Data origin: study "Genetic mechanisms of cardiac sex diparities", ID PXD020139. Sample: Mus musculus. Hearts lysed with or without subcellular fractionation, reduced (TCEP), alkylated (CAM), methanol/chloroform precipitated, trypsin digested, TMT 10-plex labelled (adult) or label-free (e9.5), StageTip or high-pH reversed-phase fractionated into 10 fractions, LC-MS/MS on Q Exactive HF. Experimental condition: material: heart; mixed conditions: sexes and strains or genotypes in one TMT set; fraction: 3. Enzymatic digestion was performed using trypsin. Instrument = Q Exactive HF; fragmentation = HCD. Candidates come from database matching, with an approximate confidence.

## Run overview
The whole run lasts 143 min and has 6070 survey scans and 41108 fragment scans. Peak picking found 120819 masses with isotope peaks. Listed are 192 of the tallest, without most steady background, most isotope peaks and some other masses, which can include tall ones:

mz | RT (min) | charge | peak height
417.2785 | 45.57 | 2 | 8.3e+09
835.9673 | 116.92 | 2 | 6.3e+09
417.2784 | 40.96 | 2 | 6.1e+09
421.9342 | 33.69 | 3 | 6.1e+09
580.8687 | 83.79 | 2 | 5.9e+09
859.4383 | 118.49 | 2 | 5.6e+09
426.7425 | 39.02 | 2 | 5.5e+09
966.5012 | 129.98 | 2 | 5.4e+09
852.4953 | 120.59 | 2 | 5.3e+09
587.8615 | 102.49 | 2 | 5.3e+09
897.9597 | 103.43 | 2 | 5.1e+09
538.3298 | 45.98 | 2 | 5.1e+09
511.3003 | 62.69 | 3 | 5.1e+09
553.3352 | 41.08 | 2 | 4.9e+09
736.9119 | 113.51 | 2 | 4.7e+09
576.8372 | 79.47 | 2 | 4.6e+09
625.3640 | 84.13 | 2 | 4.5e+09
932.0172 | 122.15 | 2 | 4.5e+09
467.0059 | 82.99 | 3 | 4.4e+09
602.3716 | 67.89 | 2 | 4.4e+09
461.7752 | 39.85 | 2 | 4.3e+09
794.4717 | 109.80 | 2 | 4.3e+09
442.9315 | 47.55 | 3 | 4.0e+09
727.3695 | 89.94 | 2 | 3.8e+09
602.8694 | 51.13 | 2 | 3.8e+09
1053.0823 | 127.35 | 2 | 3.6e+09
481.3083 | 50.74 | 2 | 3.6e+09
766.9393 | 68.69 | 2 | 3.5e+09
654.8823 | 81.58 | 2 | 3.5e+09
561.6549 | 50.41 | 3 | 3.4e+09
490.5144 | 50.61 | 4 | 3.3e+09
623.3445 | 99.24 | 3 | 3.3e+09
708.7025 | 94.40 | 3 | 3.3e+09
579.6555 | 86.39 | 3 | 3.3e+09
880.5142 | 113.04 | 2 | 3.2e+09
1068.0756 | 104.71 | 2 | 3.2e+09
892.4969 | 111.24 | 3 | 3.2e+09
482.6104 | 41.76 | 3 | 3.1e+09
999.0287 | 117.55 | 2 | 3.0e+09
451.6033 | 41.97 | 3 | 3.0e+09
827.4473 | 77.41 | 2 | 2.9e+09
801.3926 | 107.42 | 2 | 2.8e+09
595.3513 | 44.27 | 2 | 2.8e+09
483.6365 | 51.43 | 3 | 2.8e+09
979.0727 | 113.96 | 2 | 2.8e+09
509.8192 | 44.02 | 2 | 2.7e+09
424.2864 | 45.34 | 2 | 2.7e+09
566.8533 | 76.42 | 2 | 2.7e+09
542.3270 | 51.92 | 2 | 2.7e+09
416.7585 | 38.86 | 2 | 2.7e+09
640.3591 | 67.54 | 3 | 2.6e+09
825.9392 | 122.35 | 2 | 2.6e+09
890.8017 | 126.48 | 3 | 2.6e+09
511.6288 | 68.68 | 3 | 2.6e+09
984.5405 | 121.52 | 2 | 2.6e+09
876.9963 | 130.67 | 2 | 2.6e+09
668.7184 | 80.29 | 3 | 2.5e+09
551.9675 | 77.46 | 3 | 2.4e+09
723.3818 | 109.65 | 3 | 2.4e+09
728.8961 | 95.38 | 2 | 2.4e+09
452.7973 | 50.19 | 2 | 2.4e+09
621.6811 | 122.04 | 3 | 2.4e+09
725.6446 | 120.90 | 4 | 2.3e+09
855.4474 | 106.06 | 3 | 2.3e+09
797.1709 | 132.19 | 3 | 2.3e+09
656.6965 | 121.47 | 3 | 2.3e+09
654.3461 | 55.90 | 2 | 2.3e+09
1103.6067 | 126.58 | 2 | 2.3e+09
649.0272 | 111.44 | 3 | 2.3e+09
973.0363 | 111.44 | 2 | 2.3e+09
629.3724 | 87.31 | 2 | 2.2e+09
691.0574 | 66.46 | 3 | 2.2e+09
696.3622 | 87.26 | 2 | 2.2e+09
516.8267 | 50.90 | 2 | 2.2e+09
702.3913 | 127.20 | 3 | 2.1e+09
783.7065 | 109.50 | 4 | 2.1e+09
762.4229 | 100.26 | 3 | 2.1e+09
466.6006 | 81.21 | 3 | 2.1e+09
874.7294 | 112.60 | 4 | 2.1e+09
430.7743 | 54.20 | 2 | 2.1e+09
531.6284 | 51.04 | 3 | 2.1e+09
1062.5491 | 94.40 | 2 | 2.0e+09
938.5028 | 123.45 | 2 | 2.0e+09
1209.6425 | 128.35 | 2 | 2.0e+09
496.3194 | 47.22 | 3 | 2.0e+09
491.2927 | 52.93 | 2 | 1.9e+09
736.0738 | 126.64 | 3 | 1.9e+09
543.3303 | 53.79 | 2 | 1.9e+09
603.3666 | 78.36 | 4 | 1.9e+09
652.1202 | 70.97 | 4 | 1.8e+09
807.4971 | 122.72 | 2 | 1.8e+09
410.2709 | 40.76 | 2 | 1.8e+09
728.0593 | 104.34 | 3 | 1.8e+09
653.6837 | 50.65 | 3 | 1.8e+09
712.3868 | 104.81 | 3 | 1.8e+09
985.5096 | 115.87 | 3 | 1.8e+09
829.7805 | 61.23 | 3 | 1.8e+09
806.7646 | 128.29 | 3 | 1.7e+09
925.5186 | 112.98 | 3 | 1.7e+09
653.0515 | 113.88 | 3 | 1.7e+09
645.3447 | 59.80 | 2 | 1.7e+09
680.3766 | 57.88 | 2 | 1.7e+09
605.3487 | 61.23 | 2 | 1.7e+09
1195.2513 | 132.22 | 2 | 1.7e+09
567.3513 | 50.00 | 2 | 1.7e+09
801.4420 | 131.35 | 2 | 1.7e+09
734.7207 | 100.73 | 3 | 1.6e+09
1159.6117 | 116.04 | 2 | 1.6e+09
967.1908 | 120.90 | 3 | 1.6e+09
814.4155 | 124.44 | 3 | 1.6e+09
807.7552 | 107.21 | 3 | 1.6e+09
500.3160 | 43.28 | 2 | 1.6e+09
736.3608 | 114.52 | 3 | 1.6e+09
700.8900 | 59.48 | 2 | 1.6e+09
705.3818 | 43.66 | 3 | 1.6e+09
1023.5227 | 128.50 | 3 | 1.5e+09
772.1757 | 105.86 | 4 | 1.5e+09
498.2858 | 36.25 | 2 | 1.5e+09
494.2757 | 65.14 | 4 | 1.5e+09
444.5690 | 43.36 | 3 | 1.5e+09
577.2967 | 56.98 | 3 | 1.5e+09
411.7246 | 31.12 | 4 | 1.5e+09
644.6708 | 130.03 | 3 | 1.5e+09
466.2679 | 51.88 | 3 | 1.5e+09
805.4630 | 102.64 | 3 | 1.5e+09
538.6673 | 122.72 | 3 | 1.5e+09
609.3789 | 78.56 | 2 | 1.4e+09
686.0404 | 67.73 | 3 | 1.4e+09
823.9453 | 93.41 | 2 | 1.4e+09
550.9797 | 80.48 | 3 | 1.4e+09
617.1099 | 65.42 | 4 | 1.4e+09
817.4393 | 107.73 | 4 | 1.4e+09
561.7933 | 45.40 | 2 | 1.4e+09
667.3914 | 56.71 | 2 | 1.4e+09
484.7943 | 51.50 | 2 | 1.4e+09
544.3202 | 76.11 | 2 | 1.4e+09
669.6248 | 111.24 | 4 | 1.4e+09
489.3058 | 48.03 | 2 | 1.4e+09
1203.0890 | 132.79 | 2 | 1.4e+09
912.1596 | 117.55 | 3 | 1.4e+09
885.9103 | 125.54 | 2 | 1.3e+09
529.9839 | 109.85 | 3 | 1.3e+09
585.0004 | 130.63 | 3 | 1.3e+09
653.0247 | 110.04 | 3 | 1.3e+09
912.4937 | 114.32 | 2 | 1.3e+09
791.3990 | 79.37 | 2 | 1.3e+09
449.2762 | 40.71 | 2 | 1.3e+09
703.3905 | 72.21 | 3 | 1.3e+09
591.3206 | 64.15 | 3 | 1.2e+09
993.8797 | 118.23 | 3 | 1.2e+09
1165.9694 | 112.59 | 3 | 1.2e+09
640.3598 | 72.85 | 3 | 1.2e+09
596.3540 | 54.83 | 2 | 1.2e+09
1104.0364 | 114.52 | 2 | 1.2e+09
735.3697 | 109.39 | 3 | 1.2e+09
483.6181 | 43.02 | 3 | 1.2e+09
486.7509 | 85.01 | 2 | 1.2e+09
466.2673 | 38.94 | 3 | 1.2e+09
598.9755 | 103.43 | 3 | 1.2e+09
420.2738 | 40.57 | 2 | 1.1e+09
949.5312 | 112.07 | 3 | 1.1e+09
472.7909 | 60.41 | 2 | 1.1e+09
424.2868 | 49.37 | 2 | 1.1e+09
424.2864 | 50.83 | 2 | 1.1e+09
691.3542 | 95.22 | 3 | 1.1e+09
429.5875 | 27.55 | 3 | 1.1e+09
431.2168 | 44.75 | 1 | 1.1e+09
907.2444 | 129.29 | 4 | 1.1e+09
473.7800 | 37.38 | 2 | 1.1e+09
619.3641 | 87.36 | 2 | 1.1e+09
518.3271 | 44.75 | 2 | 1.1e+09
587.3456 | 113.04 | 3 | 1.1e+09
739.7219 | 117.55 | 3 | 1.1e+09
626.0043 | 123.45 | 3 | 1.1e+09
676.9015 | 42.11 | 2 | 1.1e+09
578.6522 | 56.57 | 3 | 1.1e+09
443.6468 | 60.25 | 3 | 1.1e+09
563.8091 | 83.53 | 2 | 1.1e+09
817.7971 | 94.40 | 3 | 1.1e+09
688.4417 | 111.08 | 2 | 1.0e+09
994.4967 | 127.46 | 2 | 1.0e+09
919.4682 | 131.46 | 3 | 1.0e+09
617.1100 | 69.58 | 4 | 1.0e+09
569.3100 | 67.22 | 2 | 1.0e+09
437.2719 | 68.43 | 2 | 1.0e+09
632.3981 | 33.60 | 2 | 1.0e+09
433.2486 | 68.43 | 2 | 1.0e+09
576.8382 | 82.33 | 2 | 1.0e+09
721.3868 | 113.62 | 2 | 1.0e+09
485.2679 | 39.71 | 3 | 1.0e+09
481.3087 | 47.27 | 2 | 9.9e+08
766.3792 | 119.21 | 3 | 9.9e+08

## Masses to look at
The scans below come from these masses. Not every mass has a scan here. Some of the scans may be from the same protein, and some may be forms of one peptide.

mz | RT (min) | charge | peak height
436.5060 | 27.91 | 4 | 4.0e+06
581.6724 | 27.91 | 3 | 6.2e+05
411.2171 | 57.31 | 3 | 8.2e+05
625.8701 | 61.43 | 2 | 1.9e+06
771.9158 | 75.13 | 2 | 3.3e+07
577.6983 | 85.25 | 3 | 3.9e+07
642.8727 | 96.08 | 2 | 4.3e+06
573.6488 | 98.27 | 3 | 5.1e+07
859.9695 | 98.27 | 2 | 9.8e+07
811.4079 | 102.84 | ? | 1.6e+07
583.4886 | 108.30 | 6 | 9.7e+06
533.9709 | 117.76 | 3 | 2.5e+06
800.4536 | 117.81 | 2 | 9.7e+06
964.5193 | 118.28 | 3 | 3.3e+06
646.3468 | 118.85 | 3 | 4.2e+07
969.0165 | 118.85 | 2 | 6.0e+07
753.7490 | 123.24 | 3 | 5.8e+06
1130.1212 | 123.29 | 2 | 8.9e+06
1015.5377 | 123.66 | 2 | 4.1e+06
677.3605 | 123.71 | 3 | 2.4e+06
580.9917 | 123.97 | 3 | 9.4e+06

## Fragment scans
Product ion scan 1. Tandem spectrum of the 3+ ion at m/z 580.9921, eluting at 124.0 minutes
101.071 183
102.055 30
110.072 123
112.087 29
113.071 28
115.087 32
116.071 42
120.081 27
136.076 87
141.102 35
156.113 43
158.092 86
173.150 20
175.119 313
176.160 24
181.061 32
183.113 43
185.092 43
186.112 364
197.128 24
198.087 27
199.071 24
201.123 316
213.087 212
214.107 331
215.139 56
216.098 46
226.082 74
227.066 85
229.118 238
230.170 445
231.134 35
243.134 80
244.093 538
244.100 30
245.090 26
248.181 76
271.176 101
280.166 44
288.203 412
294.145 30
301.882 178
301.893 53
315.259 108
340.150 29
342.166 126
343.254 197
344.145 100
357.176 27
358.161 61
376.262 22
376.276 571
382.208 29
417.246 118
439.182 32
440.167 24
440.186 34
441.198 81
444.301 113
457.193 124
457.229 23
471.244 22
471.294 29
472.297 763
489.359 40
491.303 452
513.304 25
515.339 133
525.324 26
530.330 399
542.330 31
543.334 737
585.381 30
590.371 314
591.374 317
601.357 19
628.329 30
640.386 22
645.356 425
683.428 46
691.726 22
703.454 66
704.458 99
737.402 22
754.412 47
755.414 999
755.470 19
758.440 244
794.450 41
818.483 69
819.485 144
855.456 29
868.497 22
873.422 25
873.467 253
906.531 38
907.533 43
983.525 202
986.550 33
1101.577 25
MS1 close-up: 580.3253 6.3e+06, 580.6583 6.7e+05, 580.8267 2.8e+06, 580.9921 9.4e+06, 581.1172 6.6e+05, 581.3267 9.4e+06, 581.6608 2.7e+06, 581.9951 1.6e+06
Peak assignments:
- b5, 755.41
- b2, 472.30
- b3, 543.33
- tag ion, 230.17
- y5, 645.36
- y2, 288.20
- y4, 530.33
- int. DI-CO, 201.12
- y1, 175.12
- y7, 873.47
- y6, 758.44
- int. DI, 229.12
- int. PD, 213.09
- b7, 983.53
- b1, 343.25
- a3, 515.34
- y3, 417.25
- a2, 444.30
- a1, 315.26
- y2-NH3, 271.18
- int. DID, 344.15
- y1-NH3, 158.09
- int. PDID, 441.20
- int. LE, 243.13
- int. DLE, 358.16
- int. LE-CO, 215.14
- int. PD-CO, 185.09
- y8, 986.55
- y5-NH3, 628.33
- immonium E, 102.06
- int. DLE-H2O, 340.15
- immonium R-NH3, 112.09
- y7-H2O, 855.46
- b3-H2O, 525.32
- y9, 1101.58
- y4-NH3, 513.30
- int. DIDL, 457.23
- b4, 640.39
- b5-H2O, 737.40
- int. LDLE, 471.24
- b6, 868.50
Rank 1: [+229.1629]-LEAPDIDLDLELR, very strong, 99%

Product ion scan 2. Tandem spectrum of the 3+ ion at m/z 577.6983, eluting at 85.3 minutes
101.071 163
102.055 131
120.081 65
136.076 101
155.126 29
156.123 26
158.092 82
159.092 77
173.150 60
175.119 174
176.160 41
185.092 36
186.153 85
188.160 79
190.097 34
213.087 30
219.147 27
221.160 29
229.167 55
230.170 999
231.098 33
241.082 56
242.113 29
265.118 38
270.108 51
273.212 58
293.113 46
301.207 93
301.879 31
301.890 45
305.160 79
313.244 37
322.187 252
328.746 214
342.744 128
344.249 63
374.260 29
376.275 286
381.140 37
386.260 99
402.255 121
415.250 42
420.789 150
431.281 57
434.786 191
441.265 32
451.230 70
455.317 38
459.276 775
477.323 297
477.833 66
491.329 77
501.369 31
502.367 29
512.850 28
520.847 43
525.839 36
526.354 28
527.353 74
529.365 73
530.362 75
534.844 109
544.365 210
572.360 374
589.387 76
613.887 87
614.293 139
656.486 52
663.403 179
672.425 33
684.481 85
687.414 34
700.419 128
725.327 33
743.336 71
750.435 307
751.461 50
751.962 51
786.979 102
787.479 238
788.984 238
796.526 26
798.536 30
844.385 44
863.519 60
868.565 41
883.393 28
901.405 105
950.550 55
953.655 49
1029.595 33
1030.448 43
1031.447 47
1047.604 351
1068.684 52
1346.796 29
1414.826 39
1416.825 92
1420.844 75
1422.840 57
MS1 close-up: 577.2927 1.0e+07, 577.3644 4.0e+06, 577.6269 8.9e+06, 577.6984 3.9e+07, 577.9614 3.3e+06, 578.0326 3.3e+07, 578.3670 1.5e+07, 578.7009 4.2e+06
Peak assignments:
- tag ion, 230.17
- y7, 1047.60
- y4, 750.44
- y2, 477.32
- y1, 376.28
- b4 2+, 434.79
- y3, 663.40
- b2 2+, 342.74
- b6 2+, 534.84
- b2, 684.48
- immonium W, 159.09
- b5 2+, 491.33
- y5, 863.52
- y6, 950.55
- a2, 656.49
- b6, 1068.68
- b4, 868.57
- b6-H2O 2+, 525.84
- y7-H2O, 1029.60
Rank 1: [+229.1629]-PK[+229.1629]PSISWTK[+229.1629], very strong, 99%

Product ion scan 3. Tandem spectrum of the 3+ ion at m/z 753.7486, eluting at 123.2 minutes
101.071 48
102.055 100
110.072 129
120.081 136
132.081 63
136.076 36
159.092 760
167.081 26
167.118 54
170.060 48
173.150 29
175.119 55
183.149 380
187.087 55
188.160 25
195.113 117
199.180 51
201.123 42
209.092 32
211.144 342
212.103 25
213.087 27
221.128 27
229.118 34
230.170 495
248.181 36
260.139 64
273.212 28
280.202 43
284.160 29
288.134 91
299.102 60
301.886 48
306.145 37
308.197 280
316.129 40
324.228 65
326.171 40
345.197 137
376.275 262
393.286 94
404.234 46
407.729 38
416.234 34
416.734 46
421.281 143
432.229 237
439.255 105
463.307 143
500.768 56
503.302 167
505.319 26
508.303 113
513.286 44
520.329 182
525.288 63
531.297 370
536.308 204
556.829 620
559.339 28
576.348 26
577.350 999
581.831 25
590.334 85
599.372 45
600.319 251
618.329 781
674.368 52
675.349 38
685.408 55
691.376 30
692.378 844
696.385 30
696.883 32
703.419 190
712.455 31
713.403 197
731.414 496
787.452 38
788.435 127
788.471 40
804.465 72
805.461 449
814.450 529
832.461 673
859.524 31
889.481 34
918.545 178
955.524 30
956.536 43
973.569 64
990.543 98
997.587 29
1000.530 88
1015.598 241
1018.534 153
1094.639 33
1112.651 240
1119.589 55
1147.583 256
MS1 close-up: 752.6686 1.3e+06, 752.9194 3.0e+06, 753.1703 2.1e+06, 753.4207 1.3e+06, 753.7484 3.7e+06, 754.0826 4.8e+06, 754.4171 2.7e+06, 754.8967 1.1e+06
Peak assignments:
- y4, 577.35
- y5, 692.38
- b4, 618.33
- immonium W, 159.09
- b6, 832.46
- y9 2+, 556.83
- b6-H2O, 814.45
- b5, 731.41
- tag ion, 230.17
- y6, 805.46
- int. PL-CO, 183.15
- b3, 531.30
- int. PL, 211.14
- int. PPL, 308.20
- y1, 376.28
- b8, 1147.58
- b4-H2O, 600.32
- y8, 1015.60
- y9, 1112.65
- b2, 432.23
- int. PPLLD, 536.31
- b5-H2O, 713.40
- a5, 703.42
- y3, 520.33
- y7, 918.55
- a3, 503.30
- b7, 1018.53
- int. PPLL, 421.28
- y2, 463.31
- b1, 345.20
- y6-NH3, 788.44
- int. PP, 195.11
- y8 2+, 508.30
- int. PLLD, 439.26
- immonium E, 102.06
- a7, 990.54
- int. TW, 288.13
- b7-H2O, 1000.53
- a4, 590.33
- a6, 804.47
- int. PLL, 324.23
- int. TW-CO, 260.14
- a8, 1119.59
- int. PP-CO, 167.12
- y5-H2O, 674.37
- a2, 404.23
- b3-H2O, 513.29
- int. SI, 201.12
- int. WE, 316.13
- y5-NH3, 675.35
- y6-H2O, 787.45
- int. LD, 229.12
- y9-H2O, 1094.64
- y8-H2O, 997.59
- y4-H2O, 559.34
Rank 1: [+229.1629]-DSVSITWEPPLLDGGSK[+229.1629], very strong, 99%

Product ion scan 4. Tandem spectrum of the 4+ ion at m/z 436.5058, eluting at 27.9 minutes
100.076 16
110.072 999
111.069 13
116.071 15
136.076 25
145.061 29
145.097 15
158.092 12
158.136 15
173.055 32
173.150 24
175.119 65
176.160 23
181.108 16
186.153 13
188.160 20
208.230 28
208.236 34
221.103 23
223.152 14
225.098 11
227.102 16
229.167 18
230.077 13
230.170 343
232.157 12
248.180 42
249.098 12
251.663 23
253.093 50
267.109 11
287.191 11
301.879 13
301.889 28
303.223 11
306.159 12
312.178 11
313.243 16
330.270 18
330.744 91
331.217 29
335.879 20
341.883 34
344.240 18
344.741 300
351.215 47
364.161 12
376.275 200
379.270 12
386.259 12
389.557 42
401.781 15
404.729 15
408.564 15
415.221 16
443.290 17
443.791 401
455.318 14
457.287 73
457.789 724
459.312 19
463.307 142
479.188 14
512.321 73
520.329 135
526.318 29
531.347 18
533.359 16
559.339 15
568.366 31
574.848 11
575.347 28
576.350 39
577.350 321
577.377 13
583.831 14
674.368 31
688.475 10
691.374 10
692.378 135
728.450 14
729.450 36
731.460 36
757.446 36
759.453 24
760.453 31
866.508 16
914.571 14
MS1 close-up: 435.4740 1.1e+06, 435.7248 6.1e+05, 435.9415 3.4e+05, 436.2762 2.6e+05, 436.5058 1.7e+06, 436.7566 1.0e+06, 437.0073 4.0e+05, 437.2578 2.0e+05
Peak assignments:
- immonium H, 110.07
- b4 2+, 457.79
- tag ion, 230.17
- y4, 577.35
- b2 2+, 344.74
- y1, 376.28
- y2, 463.31
- y3, 520.33
- y5, 692.38
- int. HD, 253.09
- b5 3+, 351.22
- b6 3+, 389.56
- int. DG, 173.06
- y5-H2O, 674.37
- b5 2+, 526.32
- int. GS, 145.06
- b1, 331.22
- y3-H2O 2+, 251.66
- y6 2+, 415.22
- int. PE, 227.10
- b7 3+, 408.56
- y4-H2O, 559.34
- int. PEHD, 479.19
- b4, 914.57
- y2-H2O 2+, 223.15
- b6 2+, 583.83
- int. K[+229.1629]P, 455.32
- int. DGG, 230.08
- int. EH-H2O, 249.10
- int. PEH, 364.16
- y2 2+, 232.16
- int. EH, 267.11
- a1, 303.22
- int. HD-CO, 225.10
- b2, 688.48
Rank 1: [+229.1629]-TK[+229.1629]PEHDGGSK[+229.1629], very strong, 99%

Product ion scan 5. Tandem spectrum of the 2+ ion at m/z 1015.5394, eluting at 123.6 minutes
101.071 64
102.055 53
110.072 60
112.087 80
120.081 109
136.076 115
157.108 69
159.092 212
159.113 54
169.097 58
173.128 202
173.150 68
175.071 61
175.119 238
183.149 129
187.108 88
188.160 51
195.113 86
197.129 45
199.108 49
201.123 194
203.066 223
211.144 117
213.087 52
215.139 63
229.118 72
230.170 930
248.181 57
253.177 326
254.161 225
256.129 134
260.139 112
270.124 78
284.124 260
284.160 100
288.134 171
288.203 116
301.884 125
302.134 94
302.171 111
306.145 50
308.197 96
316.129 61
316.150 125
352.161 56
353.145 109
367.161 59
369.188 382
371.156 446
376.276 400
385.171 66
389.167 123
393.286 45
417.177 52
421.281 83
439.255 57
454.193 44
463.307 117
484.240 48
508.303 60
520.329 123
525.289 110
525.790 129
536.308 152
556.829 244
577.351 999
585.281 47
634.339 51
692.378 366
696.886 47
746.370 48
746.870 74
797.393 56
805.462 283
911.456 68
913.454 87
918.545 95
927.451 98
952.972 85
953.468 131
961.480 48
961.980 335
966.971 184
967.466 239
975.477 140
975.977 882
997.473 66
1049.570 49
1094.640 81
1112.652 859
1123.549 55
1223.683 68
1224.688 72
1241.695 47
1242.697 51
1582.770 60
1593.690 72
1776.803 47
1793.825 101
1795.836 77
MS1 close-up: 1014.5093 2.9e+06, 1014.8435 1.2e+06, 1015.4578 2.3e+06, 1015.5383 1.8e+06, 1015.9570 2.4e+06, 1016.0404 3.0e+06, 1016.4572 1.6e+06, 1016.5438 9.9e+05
Compared with scan 3, this peptide measures about 229.16 Da lighter. Recurring here: that scan's y3, y4, y5, y6, y7, y8 2+, y9 and y9 2+. Shifted by that mass: that scan's b2 to 203.07, b3 to 302.13, b4 to 389.17.
Peak assignments:
- y4, 577.35
- tag ion, 230.17
- y9, 1112.65
- b4-H2O, 371.16
- y1, 376.28
- y5, 692.38
- y6, 805.46
- b3-H2O, 284.12
- y9 2+, 556.83
- b2, 203.07
- immonium W, 159.09
- int. PPLLD, 536.31
- b4, 389.17
- y3, 520.33
- y2, 463.31
- int. SIT, 302.17
- int. SIT-H2O, 284.16
- int. PPL, 308.20
- y7, 918.55
- b3, 302.13
- int. PPLL, 421.28
- y9-H2O, 1094.64
- y10-H2O iso1, 1224.69
- y10-H2O, 1223.68
- a2, 175.07
- y8 2+, 508.30
- int. PLLD, 439.26
- immonium E, 102.06
- int. TWE, 417.18
- y10 iso1, 1242.70
- b5-H2O, 484.24
- y10, 1241.70
Rank 1: DSVSITWEPPLLDGGSK[+229.1629], very strong, 99%

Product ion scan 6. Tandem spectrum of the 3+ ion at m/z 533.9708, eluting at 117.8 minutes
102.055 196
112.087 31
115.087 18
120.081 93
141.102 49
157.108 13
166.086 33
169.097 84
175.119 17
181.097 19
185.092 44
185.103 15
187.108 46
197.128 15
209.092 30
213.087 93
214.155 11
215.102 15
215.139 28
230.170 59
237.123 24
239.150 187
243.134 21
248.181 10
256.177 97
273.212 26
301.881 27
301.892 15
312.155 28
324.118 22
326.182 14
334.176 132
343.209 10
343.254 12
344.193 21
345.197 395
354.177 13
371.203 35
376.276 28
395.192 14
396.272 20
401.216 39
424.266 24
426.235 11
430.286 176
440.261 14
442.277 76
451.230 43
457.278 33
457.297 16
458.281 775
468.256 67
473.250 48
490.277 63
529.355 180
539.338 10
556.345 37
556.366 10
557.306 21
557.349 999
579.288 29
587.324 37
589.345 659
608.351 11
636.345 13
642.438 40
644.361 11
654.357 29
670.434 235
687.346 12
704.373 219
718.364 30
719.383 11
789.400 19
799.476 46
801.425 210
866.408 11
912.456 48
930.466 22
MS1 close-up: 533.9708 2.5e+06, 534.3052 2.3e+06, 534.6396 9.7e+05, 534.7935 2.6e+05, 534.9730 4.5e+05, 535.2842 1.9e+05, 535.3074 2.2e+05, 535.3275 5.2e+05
Peak assignments:
- b3, 557.35
- b2, 458.28
- y5, 589.35
- b1, 345.20
- b4, 670.43
- y6, 704.37
- y7, 801.43
- immonium E, 102.06
- a3, 529.36
- a2, 430.29
- y3, 334.18
- int. VR, 256.18
- int. PD, 213.09
- immonium F, 120.08
- int. PA, 169.10
- int. PDVR, 468.26
- y4, 490.28
- tag ion, 230.17
- int. PA-CO, 141.10
- y4-NH3, 473.25
- y8-H2O, 912.46
- int. DV-CO, 187.11
- b5, 799.48
- int. PD-CO, 185.09
- a4, 642.44
- y7 2+, 401.22
- int. DVR, 371.20
- y1, 166.09
- immonium R-NH3, 112.09
- int. IE-CO, 215.14
- int. PDV, 312.16
- int. VRPA, 424.27
- y2, 237.12
- y8, 930.47
- int. IE, 243.13
- int. DV, 215.10
- int. PDVRPA, 636.35
- y6-NH3, 687.35
- b3-H2O, 539.34
Rank 1: [+229.1629]-DLVIEPDVRPAF, very strong, 99%

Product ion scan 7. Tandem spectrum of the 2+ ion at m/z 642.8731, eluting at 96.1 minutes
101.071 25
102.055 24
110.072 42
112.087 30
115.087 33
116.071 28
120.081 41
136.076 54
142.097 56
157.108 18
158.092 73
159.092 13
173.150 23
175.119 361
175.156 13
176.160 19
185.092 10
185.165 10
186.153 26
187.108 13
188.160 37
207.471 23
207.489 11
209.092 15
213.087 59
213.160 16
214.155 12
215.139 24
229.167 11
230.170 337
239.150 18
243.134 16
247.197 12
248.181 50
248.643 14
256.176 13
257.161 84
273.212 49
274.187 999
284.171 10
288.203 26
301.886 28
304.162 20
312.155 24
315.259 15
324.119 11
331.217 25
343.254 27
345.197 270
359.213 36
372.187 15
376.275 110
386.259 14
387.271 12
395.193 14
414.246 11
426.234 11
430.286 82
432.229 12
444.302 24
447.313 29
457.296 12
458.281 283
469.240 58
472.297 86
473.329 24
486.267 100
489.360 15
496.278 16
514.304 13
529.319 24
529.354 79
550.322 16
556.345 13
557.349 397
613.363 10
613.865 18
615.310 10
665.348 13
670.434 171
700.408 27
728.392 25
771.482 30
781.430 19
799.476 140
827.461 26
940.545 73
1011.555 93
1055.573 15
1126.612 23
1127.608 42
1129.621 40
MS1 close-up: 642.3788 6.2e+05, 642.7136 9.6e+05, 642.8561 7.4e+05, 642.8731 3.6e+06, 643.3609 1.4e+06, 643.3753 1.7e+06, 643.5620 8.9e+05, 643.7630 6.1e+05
Compared with scan 6, this peptide measures about 315.16 Da lighter. The peaks in common include scan 6's b1, b2, b3, b4 and b5. Shifted by that mass: that scan's y4 to 175.12 (y1 here), y5 to 274.19 (y2 here), y7 to 486.27 (y4 here), y8 to 615.31 (y5 here).
Peak assignments:
- y2, 274.19
- b3, 557.35
- y1, 175.12
- tag ion, 230.17
- b2, 458.28
- b1, 345.20
- b4, 670.43
- b5, 799.48
- y4, 486.27
- b7, 1011.56
- y2-NH3, 257.16
- a2, 430.29
- a3, 529.35
- y1-NH3, 158.09
- y8, 940.55
- int. PD, 213.09
- y4-NH3, 469.24
- immonium R-NH3, 112.09
- a5, 771.48
- y7, 827.46
- y6, 728.39
- int. PDV, 312.16
- immonium E, 102.06
- int. IE-CO, 215.14
- y1-H2O, 157.11
- int. IE, 243.13
- int. LV, 213.16
- y3-NH3, 372.19
- y2-H2O, 256.18
- int. LV-CO, 185.17
- int. PD-CO, 185.09
- y5, 615.31
Rank 1: [+229.1629]-DLVIEPDVR, very strong, 99%

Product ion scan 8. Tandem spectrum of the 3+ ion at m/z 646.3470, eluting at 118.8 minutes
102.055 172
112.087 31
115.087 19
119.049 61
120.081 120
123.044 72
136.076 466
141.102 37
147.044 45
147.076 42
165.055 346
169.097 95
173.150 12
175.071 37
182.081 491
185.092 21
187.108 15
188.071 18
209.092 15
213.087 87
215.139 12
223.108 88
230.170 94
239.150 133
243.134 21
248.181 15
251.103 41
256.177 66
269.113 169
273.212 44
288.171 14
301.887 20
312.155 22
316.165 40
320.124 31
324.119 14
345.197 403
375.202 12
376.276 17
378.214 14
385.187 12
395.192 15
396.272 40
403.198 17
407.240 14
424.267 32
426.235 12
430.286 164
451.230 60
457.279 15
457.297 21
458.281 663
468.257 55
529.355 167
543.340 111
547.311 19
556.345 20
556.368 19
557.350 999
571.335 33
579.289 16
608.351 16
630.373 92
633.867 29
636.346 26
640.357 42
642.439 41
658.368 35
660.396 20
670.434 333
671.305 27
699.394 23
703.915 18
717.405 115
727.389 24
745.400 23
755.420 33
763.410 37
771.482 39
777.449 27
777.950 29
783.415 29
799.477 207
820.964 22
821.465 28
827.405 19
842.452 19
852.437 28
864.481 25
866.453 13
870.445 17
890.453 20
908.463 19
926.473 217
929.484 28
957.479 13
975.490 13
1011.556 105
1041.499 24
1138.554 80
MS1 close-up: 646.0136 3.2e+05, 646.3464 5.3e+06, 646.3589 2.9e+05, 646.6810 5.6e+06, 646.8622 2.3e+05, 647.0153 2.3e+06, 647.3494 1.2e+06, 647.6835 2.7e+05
Against scan 6, the neutral mass is about 337.13 Da heavier. Recurring here: scan 6's b1, b2, b3, b4 and b5. Shifted by that mass: that scan's y3 to 671.31 (y6 here), y4 to 827.41 (y7 here), y5 to 926.47 (y8 here), y6 to 1041.50 (y9 here), y7 to 1138.55 (y10 here).
Peak assignments:
- b3, 557.35
- b2, 458.28
- y1, 182.08
- immonium Y, 136.08
- b1, 345.20
- b4, 670.43
- y8, 926.47
- b5, 799.48
- immonium E, 102.06
- y2, 269.11
- a3, 529.36
- a2, 430.29
- immonium F, 120.08
- b7, 1011.56
- int. PA, 169.10
- tag ion, 230.17
- int. PD, 213.09
- y10, 1138.55
- int. VR, 256.18
- int. PDVR, 468.26
- int. SS-CO, 147.08
- y2-H2O, 251.10
- a4, 642.44
- int. PAF, 316.17
- a5, 771.48
- int. SS, 175.07
- int. PA-CO, 141.10
- int. VRPA, 424.27
- immonium R-NH3, 112.09
- b9 2+, 633.87
- y6, 671.31
- int. PDVRPA, 636.35
- y9, 1041.50
- int. PDV, 312.16
- int. PD-CO, 185.09
- int. IE, 243.13
- y8-H2O, 908.46
- y7, 827.41
- int. PAFS, 403.20
- int. IE-CO, 215.14
Rank 1: [+229.1629]-DLVIEPDVRPAFSSY, very strong, 99%

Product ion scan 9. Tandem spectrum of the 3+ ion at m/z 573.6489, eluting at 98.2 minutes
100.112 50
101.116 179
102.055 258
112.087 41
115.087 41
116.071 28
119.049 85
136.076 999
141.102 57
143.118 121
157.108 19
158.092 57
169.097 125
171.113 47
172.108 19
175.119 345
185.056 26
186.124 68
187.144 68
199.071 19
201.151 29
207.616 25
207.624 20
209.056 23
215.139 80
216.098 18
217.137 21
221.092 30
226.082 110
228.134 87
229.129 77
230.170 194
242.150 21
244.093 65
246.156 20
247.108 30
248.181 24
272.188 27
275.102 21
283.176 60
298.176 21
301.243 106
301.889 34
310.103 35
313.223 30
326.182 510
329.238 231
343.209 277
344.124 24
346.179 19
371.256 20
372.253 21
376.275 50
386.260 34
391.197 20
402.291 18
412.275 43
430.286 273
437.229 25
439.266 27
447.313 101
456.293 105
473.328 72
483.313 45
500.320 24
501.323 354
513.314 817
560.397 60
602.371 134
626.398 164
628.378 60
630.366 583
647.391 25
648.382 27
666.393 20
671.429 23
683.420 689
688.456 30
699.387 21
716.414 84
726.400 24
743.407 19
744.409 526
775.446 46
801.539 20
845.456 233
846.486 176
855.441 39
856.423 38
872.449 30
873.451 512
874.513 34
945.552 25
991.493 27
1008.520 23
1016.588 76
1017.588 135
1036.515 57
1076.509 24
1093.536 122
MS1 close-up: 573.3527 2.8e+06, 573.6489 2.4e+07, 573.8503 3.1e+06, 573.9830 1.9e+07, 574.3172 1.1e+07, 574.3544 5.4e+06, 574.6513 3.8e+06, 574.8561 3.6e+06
Peak assignments:
- immonium Y, 136.08
- y5, 513.31
- y7, 683.42
- b4, 630.37
- b5, 744.41
- b6, 873.45
- y3-NH3, 326.18
- b3, 501.32
- y1, 175.12
- y3, 343.21
- b2, 430.29
- immonium E, 102.06
- a6, 845.46
- b1, 329.24
- tag ion, 230.17
- y8, 846.49
- y6, 626.40
- a4, 602.37
- int. PA, 169.10
- b8, 1093.54
- int. GI-CO, 143.12
- int. EN-H2O, 226.08
- a1, 301.24
- y4, 456.29
- int. GIG, 228.13
- a5, 716.41
- y2-NH3, 229.13
- a3, 473.33
- int. EN, 244.09
- y1-NH3, 158.09
- int. PA-CO, 141.10
- b7, 1036.52
- int. GI, 171.11
- b3-H2O, 483.31
- b2-H2O, 412.28
- immonium R-NH3, 112.09
- b6-H2O, 855.44
- b6-NH3, 856.42
- int. YG, 221.09
- y4-NH3, 439.27
- b5-H2O, 726.40
- b8-NH3, 1076.51
- a7, 1008.52
- int. YGIG, 391.20
- y2, 246.16
- y7-NH3, 666.39
- y1-H2O, 157.11
- y3 2+, 172.11
- int. EN-CO, 216.10
- a2, 402.29
Rank 1: [+229.1629]-VTAENEYGIGLPAR, very strong, 99%

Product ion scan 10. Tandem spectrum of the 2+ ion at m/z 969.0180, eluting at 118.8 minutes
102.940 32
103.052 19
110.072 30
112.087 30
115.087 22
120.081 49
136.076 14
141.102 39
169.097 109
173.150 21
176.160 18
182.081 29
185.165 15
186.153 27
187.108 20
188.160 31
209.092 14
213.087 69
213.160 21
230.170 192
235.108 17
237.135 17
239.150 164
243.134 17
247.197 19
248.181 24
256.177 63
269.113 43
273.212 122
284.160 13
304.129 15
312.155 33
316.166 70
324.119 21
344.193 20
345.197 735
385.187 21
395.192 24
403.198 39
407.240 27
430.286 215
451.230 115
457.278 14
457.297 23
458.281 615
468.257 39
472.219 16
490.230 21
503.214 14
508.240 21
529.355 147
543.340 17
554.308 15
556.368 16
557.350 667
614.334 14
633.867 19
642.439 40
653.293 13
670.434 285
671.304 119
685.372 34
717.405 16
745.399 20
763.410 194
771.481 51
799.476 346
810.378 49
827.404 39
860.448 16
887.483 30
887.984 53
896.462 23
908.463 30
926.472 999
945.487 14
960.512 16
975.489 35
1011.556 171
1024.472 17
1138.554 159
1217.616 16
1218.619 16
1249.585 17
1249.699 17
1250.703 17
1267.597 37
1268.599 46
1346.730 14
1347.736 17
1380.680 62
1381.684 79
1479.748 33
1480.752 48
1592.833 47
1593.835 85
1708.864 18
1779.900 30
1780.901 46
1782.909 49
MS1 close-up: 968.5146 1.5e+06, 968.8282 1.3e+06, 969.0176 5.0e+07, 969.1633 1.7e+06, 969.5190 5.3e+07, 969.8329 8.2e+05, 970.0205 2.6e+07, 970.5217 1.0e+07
The same neutral mass as scan 8, at another charge and at about the same time. Shared peaks include that scan's b7, b9 2+, y1, y2, y6, y7, y8 and y10.
Peak assignments:
- y8, 926.47
- b1, 345.20
- b3, 557.35
- b2, 458.28
- b5, 799.48
- b4, 670.43
- a2, 430.29
- tag ion, 230.17
- b7, 1011.56
- y10, 1138.55
- a3, 529.36
- y6, 671.30
- int. PA, 169.10
- y14 iso1, 1593.84
- y12 iso1, 1381.68
- int. PAF, 316.17
- int. PD, 213.09
- int. VR, 256.18
- y12, 1380.68
- a5, 771.48
- y7-NH3, 810.38
- immonium F, 120.08
- y13 iso1, 1480.75
- y14, 1592.83
- y11 iso1, 1268.60
- y2, 269.11
- a4, 642.44
- y7, 827.40
- int. PDVR, 468.26
- int. PA-CO, 141.10
- int. PAFS, 403.20
- y11, 1267.60
- y13, 1479.75
- int. PDV, 312.16
- immonium R-NH3, 112.09
- y8-H2O, 908.46
- y1, 182.08
- int. PAFSS, 490.23
- int. LV, 213.16
- b9 2+, 633.87
- b9-NH3 iso1, 1250.70
- y11-H2O, 1249.59
- int. IE, 243.13
- b9-NH3, 1249.70
- int. FS, 235.11
- y9-NH3, 1024.47
- int. LV-CO, 185.17
- y4, 503.21
- immonium Y, 136.08
- y6-H2O, 653.29
Rank 1: [+229.1629]-DLVIEPDVRPAFSSY, very strong, 99%

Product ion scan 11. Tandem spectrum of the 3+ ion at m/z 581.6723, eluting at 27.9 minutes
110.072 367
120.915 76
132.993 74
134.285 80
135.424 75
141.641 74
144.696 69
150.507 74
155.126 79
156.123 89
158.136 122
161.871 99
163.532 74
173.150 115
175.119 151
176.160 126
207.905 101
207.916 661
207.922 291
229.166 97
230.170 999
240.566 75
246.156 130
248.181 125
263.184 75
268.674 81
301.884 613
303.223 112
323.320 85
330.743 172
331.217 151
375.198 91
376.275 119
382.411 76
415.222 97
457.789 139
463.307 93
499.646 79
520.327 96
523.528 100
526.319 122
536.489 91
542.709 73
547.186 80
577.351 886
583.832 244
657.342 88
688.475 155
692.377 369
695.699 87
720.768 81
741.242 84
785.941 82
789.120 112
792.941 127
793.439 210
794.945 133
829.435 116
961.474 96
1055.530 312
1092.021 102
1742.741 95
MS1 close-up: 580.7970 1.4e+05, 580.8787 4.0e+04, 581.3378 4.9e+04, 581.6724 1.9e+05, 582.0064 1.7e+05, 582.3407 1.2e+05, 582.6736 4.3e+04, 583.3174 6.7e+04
The same neutral mass as scan 4, at another charge and at about the same time. The peaks in common include scan 4's b5 2+, b6 2+, y1, y2, y3, y4, y5 and y6 2+.
Peak assignments:
- tag ion, 230.17
- y4, 577.35
- y5, 692.38
- immonium H, 110.07
- y8, 1055.53
- b6 2+, 583.83
- b2, 688.48
- b1, 331.22
- b4 2+, 457.79
- b5 2+, 526.32
- y1, 376.28
- y6, 829.44
- a1, 303.22
- y6 2+, 415.22
- y3, 520.33
- y2, 463.31
Rank 1: [+229.1629]-TK[+229.1629]PEHDGGSK[+229.1629], very strong, 99%

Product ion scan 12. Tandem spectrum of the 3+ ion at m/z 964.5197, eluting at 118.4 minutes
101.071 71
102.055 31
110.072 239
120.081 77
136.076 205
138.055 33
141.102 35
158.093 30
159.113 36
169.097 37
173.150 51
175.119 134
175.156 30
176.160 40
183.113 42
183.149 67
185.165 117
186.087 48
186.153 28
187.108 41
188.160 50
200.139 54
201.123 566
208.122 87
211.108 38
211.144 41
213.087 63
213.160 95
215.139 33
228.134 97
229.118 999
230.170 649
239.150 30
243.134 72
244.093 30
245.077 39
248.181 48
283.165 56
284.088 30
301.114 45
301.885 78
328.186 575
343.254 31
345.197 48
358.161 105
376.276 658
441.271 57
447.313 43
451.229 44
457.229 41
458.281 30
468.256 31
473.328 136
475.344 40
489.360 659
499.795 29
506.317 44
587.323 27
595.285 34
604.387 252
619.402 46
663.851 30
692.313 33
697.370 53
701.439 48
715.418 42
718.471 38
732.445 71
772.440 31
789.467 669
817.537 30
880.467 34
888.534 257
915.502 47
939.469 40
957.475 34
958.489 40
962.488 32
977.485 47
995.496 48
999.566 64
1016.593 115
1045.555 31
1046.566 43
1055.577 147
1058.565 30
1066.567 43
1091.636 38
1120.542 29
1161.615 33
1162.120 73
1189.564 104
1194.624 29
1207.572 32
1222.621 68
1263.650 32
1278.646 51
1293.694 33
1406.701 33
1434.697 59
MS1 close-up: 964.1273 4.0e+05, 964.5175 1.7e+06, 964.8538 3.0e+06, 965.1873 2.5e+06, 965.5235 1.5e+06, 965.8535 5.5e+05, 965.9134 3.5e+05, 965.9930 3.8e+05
Peak assignments:
- b2, 229.12
- y5, 789.47
- y2, 489.36
- y1, 376.28
- tag ion, 230.17
- b3, 328.19
- a2, 201.12
- y6, 888.53
- y3, 604.39
- immonium Y, 136.08
- y17 2+, 1055.58
- int. LV-CO, 185.17
- y7, 1016.59
- int. VQ, 228.13
- int. LV, 213.16
- immonium F, 120.08
- y19 2+ iso1, 1162.12
- int. IE, 243.13
- y4, 732.45
- immonium Q, 101.07
- y7-NH3, 999.57
- int. PD, 213.09
- b4, 441.27
- int. VQ-CO, 200.14
- int. GQ, 186.09
- int. GQD, 301.11
- y17-H2O 2+, 1046.57
- y4-NH3, 715.42
- int. SV, 187.11
- b2-H2O, 211.11
- int. PA, 169.10
- int. SV-CO, 159.11
- int. PA-CO, 141.10
- y19 2+, 1161.62
- int. IE-CO, 215.14
- immonium E, 102.06
- y5-NH3, 772.44
- int. PDVR, 468.26
- int. GQ-CO, 158.09
- int. QD, 244.09
- y7-H2O 2+, 499.80
Rank 1: DLVIEPDVRPAFSSYSVQVGQDLK[+229.1629], very strong, 99%

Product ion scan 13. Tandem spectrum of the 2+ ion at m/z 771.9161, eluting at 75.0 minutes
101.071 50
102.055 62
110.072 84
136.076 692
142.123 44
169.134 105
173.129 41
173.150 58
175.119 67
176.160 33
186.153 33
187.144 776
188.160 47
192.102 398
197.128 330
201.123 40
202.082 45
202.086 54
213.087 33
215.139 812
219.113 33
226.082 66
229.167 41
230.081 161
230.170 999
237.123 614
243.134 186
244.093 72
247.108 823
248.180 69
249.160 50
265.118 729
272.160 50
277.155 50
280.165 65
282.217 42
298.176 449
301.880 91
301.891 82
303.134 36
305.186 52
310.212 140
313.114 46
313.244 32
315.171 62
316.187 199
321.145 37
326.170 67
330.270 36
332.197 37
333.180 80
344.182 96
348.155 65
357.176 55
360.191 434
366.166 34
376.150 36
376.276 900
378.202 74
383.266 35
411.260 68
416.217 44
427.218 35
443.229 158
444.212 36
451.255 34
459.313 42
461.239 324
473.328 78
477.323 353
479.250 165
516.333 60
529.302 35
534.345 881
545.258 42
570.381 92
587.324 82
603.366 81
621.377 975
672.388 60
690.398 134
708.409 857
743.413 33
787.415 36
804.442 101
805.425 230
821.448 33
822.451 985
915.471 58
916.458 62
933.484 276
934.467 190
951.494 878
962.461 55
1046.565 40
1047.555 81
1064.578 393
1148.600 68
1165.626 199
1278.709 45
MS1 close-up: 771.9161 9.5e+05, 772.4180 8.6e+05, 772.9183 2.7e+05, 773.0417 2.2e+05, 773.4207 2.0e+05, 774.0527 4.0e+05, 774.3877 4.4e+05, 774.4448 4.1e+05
Peak assignments:
- tag ion, 230.17
- y6, 822.45
- y4, 621.38
- y1, 376.28
- y3, 534.35
- y7, 951.49
- y5, 708.41
- b2-H2O, 247.11
- int. TL, 215.14
- int. TL-CO, 187.14
- b2, 265.12
- immonium Y, 136.08
- a2, 237.12
- int. TLT-H2O, 298.18
- b3-H2O, 360.19
- y8, 1064.58
- y2, 477.32
- int. TL-H2O, 197.13
- b4-H2O, 461.24
- y7-H2O, 933.48
- y6-NH3, 805.43
- y9, 1165.63
- int. TLT, 316.19
- y7-NH3, 934.47
- int. LE, 243.13
- b4, 479.25
- y5-H2O, 690.40
- y6-H2O, 804.44
- int. TLE, 344.18
- y8-NH3, 1047.56
- y4-H2O, 603.37
- b3, 378.20
- int. EN, 244.09
- y9-NH3, 1148.60
- int. TLE-H2O, 326.17
- int. EN-H2O, 226.08
- immonium E, 102.06
- y3-H2O, 516.33
- int. LEN, 357.18
- int. NS, 202.08
- y10, 1278.71
- y2-H2O, 459.31
- y8-H2O, 1046.57
- int. LENS, 444.21
- a4, 451.26
Rank 1: YTLTLENSSGTK[+229.1629], very strong, 99%

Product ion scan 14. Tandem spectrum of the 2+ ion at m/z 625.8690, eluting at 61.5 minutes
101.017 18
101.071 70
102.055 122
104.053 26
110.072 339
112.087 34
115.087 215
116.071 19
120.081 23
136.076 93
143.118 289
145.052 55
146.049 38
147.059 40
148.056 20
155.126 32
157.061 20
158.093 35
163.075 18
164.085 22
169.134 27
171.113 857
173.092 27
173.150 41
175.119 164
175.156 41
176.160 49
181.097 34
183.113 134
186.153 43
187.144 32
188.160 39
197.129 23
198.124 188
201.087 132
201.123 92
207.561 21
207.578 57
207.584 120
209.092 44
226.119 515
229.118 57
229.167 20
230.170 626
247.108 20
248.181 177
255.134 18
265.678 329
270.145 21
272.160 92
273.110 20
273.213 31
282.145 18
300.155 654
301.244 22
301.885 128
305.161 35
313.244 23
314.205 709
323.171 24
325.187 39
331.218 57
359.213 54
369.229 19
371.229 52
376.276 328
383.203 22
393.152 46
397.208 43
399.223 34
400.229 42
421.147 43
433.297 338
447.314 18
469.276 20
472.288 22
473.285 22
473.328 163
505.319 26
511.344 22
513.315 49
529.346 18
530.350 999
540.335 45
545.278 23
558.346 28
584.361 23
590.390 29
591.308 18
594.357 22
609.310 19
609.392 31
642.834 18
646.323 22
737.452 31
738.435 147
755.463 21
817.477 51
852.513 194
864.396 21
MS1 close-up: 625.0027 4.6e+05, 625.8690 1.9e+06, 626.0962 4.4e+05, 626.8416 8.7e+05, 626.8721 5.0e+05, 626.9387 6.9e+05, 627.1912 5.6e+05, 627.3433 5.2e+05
Peak assignments:
- y3, 530.35
- b2, 171.11
- b3, 300.16
- tag ion, 230.17
- y2, 433.30
- y1, 376.28
- a2, 143.12
- y6, 852.51
- y5-NH3, 738.44
- immonium E, 102.06
- a3, 272.16
- immonium Q, 101.07
- a4, 371.23
- int. AEVP, 397.21
- int. VPQ, 325.19
- b4, 399.22
- y4-H2O, 609.39
- int. PQP, 323.17
- y5, 755.46
- b3-H2O, 282.15
Rank 1: VAEVPQPPGK[+229.1629], very strong, 99%

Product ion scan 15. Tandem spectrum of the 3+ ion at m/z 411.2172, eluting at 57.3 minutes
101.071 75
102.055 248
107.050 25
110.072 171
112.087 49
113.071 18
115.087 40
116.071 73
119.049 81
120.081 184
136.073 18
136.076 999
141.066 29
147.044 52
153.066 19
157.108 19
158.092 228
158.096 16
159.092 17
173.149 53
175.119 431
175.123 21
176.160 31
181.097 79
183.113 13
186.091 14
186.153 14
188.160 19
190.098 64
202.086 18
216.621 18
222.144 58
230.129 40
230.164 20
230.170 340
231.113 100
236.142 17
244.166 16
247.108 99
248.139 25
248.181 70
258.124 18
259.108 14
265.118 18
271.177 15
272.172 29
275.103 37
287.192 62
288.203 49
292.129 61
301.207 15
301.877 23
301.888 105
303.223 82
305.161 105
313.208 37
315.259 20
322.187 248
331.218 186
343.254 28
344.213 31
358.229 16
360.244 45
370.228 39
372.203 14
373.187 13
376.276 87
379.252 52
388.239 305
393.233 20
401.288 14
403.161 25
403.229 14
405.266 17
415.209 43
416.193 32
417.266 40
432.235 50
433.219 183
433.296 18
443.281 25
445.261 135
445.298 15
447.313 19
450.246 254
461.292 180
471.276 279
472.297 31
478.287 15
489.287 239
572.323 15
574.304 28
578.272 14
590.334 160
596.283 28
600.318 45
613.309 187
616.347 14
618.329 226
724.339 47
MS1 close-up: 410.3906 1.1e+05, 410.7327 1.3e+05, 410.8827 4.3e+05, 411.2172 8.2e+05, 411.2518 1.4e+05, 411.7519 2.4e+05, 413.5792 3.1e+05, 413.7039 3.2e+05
Peak assignments:
- immonium Y, 136.08
- y1, 175.12
- tag ion, 230.17
- b2, 388.24
- b3-H2O, 471.28
- y3, 450.25
- y2, 322.19
- immonium E, 102.06
- b3, 489.29
- y1-NH3, 158.09
- b4, 618.33
- y4, 613.31
- b1, 331.22
- immonium F, 120.08
- y3-NH3, 433.22
- a3, 461.29
- a4, 590.33
- y2-NH3, 305.16
- a1, 303.22
- immonium Q, 101.07
- int. YQ, 292.13
- y3-H2O, 432.24
- immonium R-NH3, 112.09
- y5-H2O, 724.34
- b4-H2O, 600.32
- a2, 360.24
- b2-H2O, 370.23
- y4-NH3, 596.28
- y1-H2O, 157.11
Rank 1: [+229.1629]-TGTEYQFR with an M+1 precursor, very strong, 99%

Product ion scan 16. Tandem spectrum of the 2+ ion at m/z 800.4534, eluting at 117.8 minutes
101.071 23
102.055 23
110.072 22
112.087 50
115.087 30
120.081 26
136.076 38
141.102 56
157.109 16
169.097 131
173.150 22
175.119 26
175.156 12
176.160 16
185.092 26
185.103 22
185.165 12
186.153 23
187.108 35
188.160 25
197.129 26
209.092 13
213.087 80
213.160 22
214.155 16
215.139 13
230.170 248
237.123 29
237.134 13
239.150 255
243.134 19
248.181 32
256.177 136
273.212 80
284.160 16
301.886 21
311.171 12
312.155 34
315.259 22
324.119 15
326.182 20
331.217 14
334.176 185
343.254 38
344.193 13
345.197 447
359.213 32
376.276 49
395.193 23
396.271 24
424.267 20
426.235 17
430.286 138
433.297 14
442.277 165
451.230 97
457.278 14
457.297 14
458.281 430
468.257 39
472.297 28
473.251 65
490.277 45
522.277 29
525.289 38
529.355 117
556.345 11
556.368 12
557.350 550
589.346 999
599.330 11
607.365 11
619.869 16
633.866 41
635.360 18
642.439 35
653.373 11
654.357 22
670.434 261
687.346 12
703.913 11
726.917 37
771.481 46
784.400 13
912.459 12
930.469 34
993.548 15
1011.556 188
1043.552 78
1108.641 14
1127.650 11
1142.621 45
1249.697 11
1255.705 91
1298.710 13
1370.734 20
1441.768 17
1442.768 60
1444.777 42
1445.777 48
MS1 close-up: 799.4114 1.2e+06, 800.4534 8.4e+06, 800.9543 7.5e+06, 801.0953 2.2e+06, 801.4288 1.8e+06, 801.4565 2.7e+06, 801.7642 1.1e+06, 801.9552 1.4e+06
Same neutral mass as scan 6, at another charge and at about the same time. Recurring here: that scan's b2, b3, b4, y2, y3, y4, y5 and y8.
Peak assignments:
- y5, 589.35
- b3, 557.35
- b1, 345.20
- b2, 458.28
- b4, 670.43
- tag ion, 230.17
- b7, 1011.56
- y3, 334.18
- a2, 430.29
- int. VR, 256.18
- int. PA, 169.10
- a3, 529.36
- y11, 1255.71
- int. PD, 213.09
- y9, 1043.55
- y4-NH3, 473.25
- int. PA-CO, 141.10
- immonium R-NH3, 112.09
- y4, 490.28
- y10, 1142.62
- b9 2+, 633.87
- int. PDVR, 468.26
- a4, 642.44
- y8, 930.47
- int. PDV, 312.16
- y2, 237.12
- y9 2+, 522.28
- immonium F, 120.08
- int. PD-CO, 185.09
- immonium E, 102.06
- int. LV, 213.16
- int. VRPA, 424.27
- int. IE, 243.13
- b7-H2O, 993.55
- y7-NH3, 784.40
- int. IE-CO, 215.14
- int. LV-CO, 185.17
- y8-H2O, 912.46
- y6-NH3, 687.35
- b9-NH3, 1249.70
Rank 1: [+229.1629]-DLVIEPDVRPAF, very strong, 99%

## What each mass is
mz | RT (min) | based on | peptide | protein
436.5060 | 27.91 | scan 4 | [+229.1629]-TK[+229.1629]PEHDGGSK[+229.1629] | Ttn
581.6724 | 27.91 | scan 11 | [+229.1629]-TK[+229.1629]PEHDGGSK[+229.1629] | Ttn
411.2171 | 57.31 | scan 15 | [+229.1629]-TGTEYQFR with an M+1 precursor | Ttn
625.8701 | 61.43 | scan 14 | VAEVPQPPGK[+229.1629] | Ttn
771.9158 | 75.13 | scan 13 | YTLTLENSSGTK[+229.1629] | Ttn
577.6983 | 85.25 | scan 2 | [+229.1629]-PK[+229.1629]PSISWTK[+229.1629] | Ttn
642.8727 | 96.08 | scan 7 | [+229.1629]-DLVIEPDVR | Ttn
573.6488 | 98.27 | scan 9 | [+229.1629]-VTAENEYGIGLPAR | Ttn
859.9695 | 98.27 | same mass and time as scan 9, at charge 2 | [+229.1629]-VTAENEYGIGLPAR | Ttn
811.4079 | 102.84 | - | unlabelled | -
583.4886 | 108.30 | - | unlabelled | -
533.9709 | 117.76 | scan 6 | [+229.1629]-DLVIEPDVRPAF | Ttn
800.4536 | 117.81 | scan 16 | [+229.1629]-DLVIEPDVRPAF | Ttn
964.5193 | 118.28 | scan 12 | DLVIEPDVRPAFSSYSVQVGQDLK[+229.1629] | Ttn
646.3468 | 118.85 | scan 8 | [+229.1629]-DLVIEPDVRPAFSSY | Ttn
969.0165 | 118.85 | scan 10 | [+229.1629]-DLVIEPDVRPAFSSY | Ttn
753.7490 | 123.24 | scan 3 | [+229.1629]-DSVSITWEPPLLDGGSK[+229.1629] | Ttn
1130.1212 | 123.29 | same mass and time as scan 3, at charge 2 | [+229.1629]-DSVSITWEPPLLDGGSK[+229.1629] | Ttn
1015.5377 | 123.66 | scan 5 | DSVSITWEPPLLDGGSK[+229.1629] | Ttn
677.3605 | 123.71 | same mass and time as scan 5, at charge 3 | DSVSITWEPPLLDGGSK[+229.1629] | Ttn
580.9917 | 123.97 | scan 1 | [+229.1629]-LEAPDIDLDLELR | Ttn

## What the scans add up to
- Scans 1, 2, 3, 4, 5, 6, 7, 8, 9, 10, 11, 12, 13, 14, 15 and 16: 12 peptides of Titin (Ttn, A2ASS6). These scans cover residues 24726-24738, 24800-24811, 24837-24853, 24896-24909, 24916-24925, 24941-24950, 25014-25037, 25046-25054 and 25178-25185 of its 35213 residues.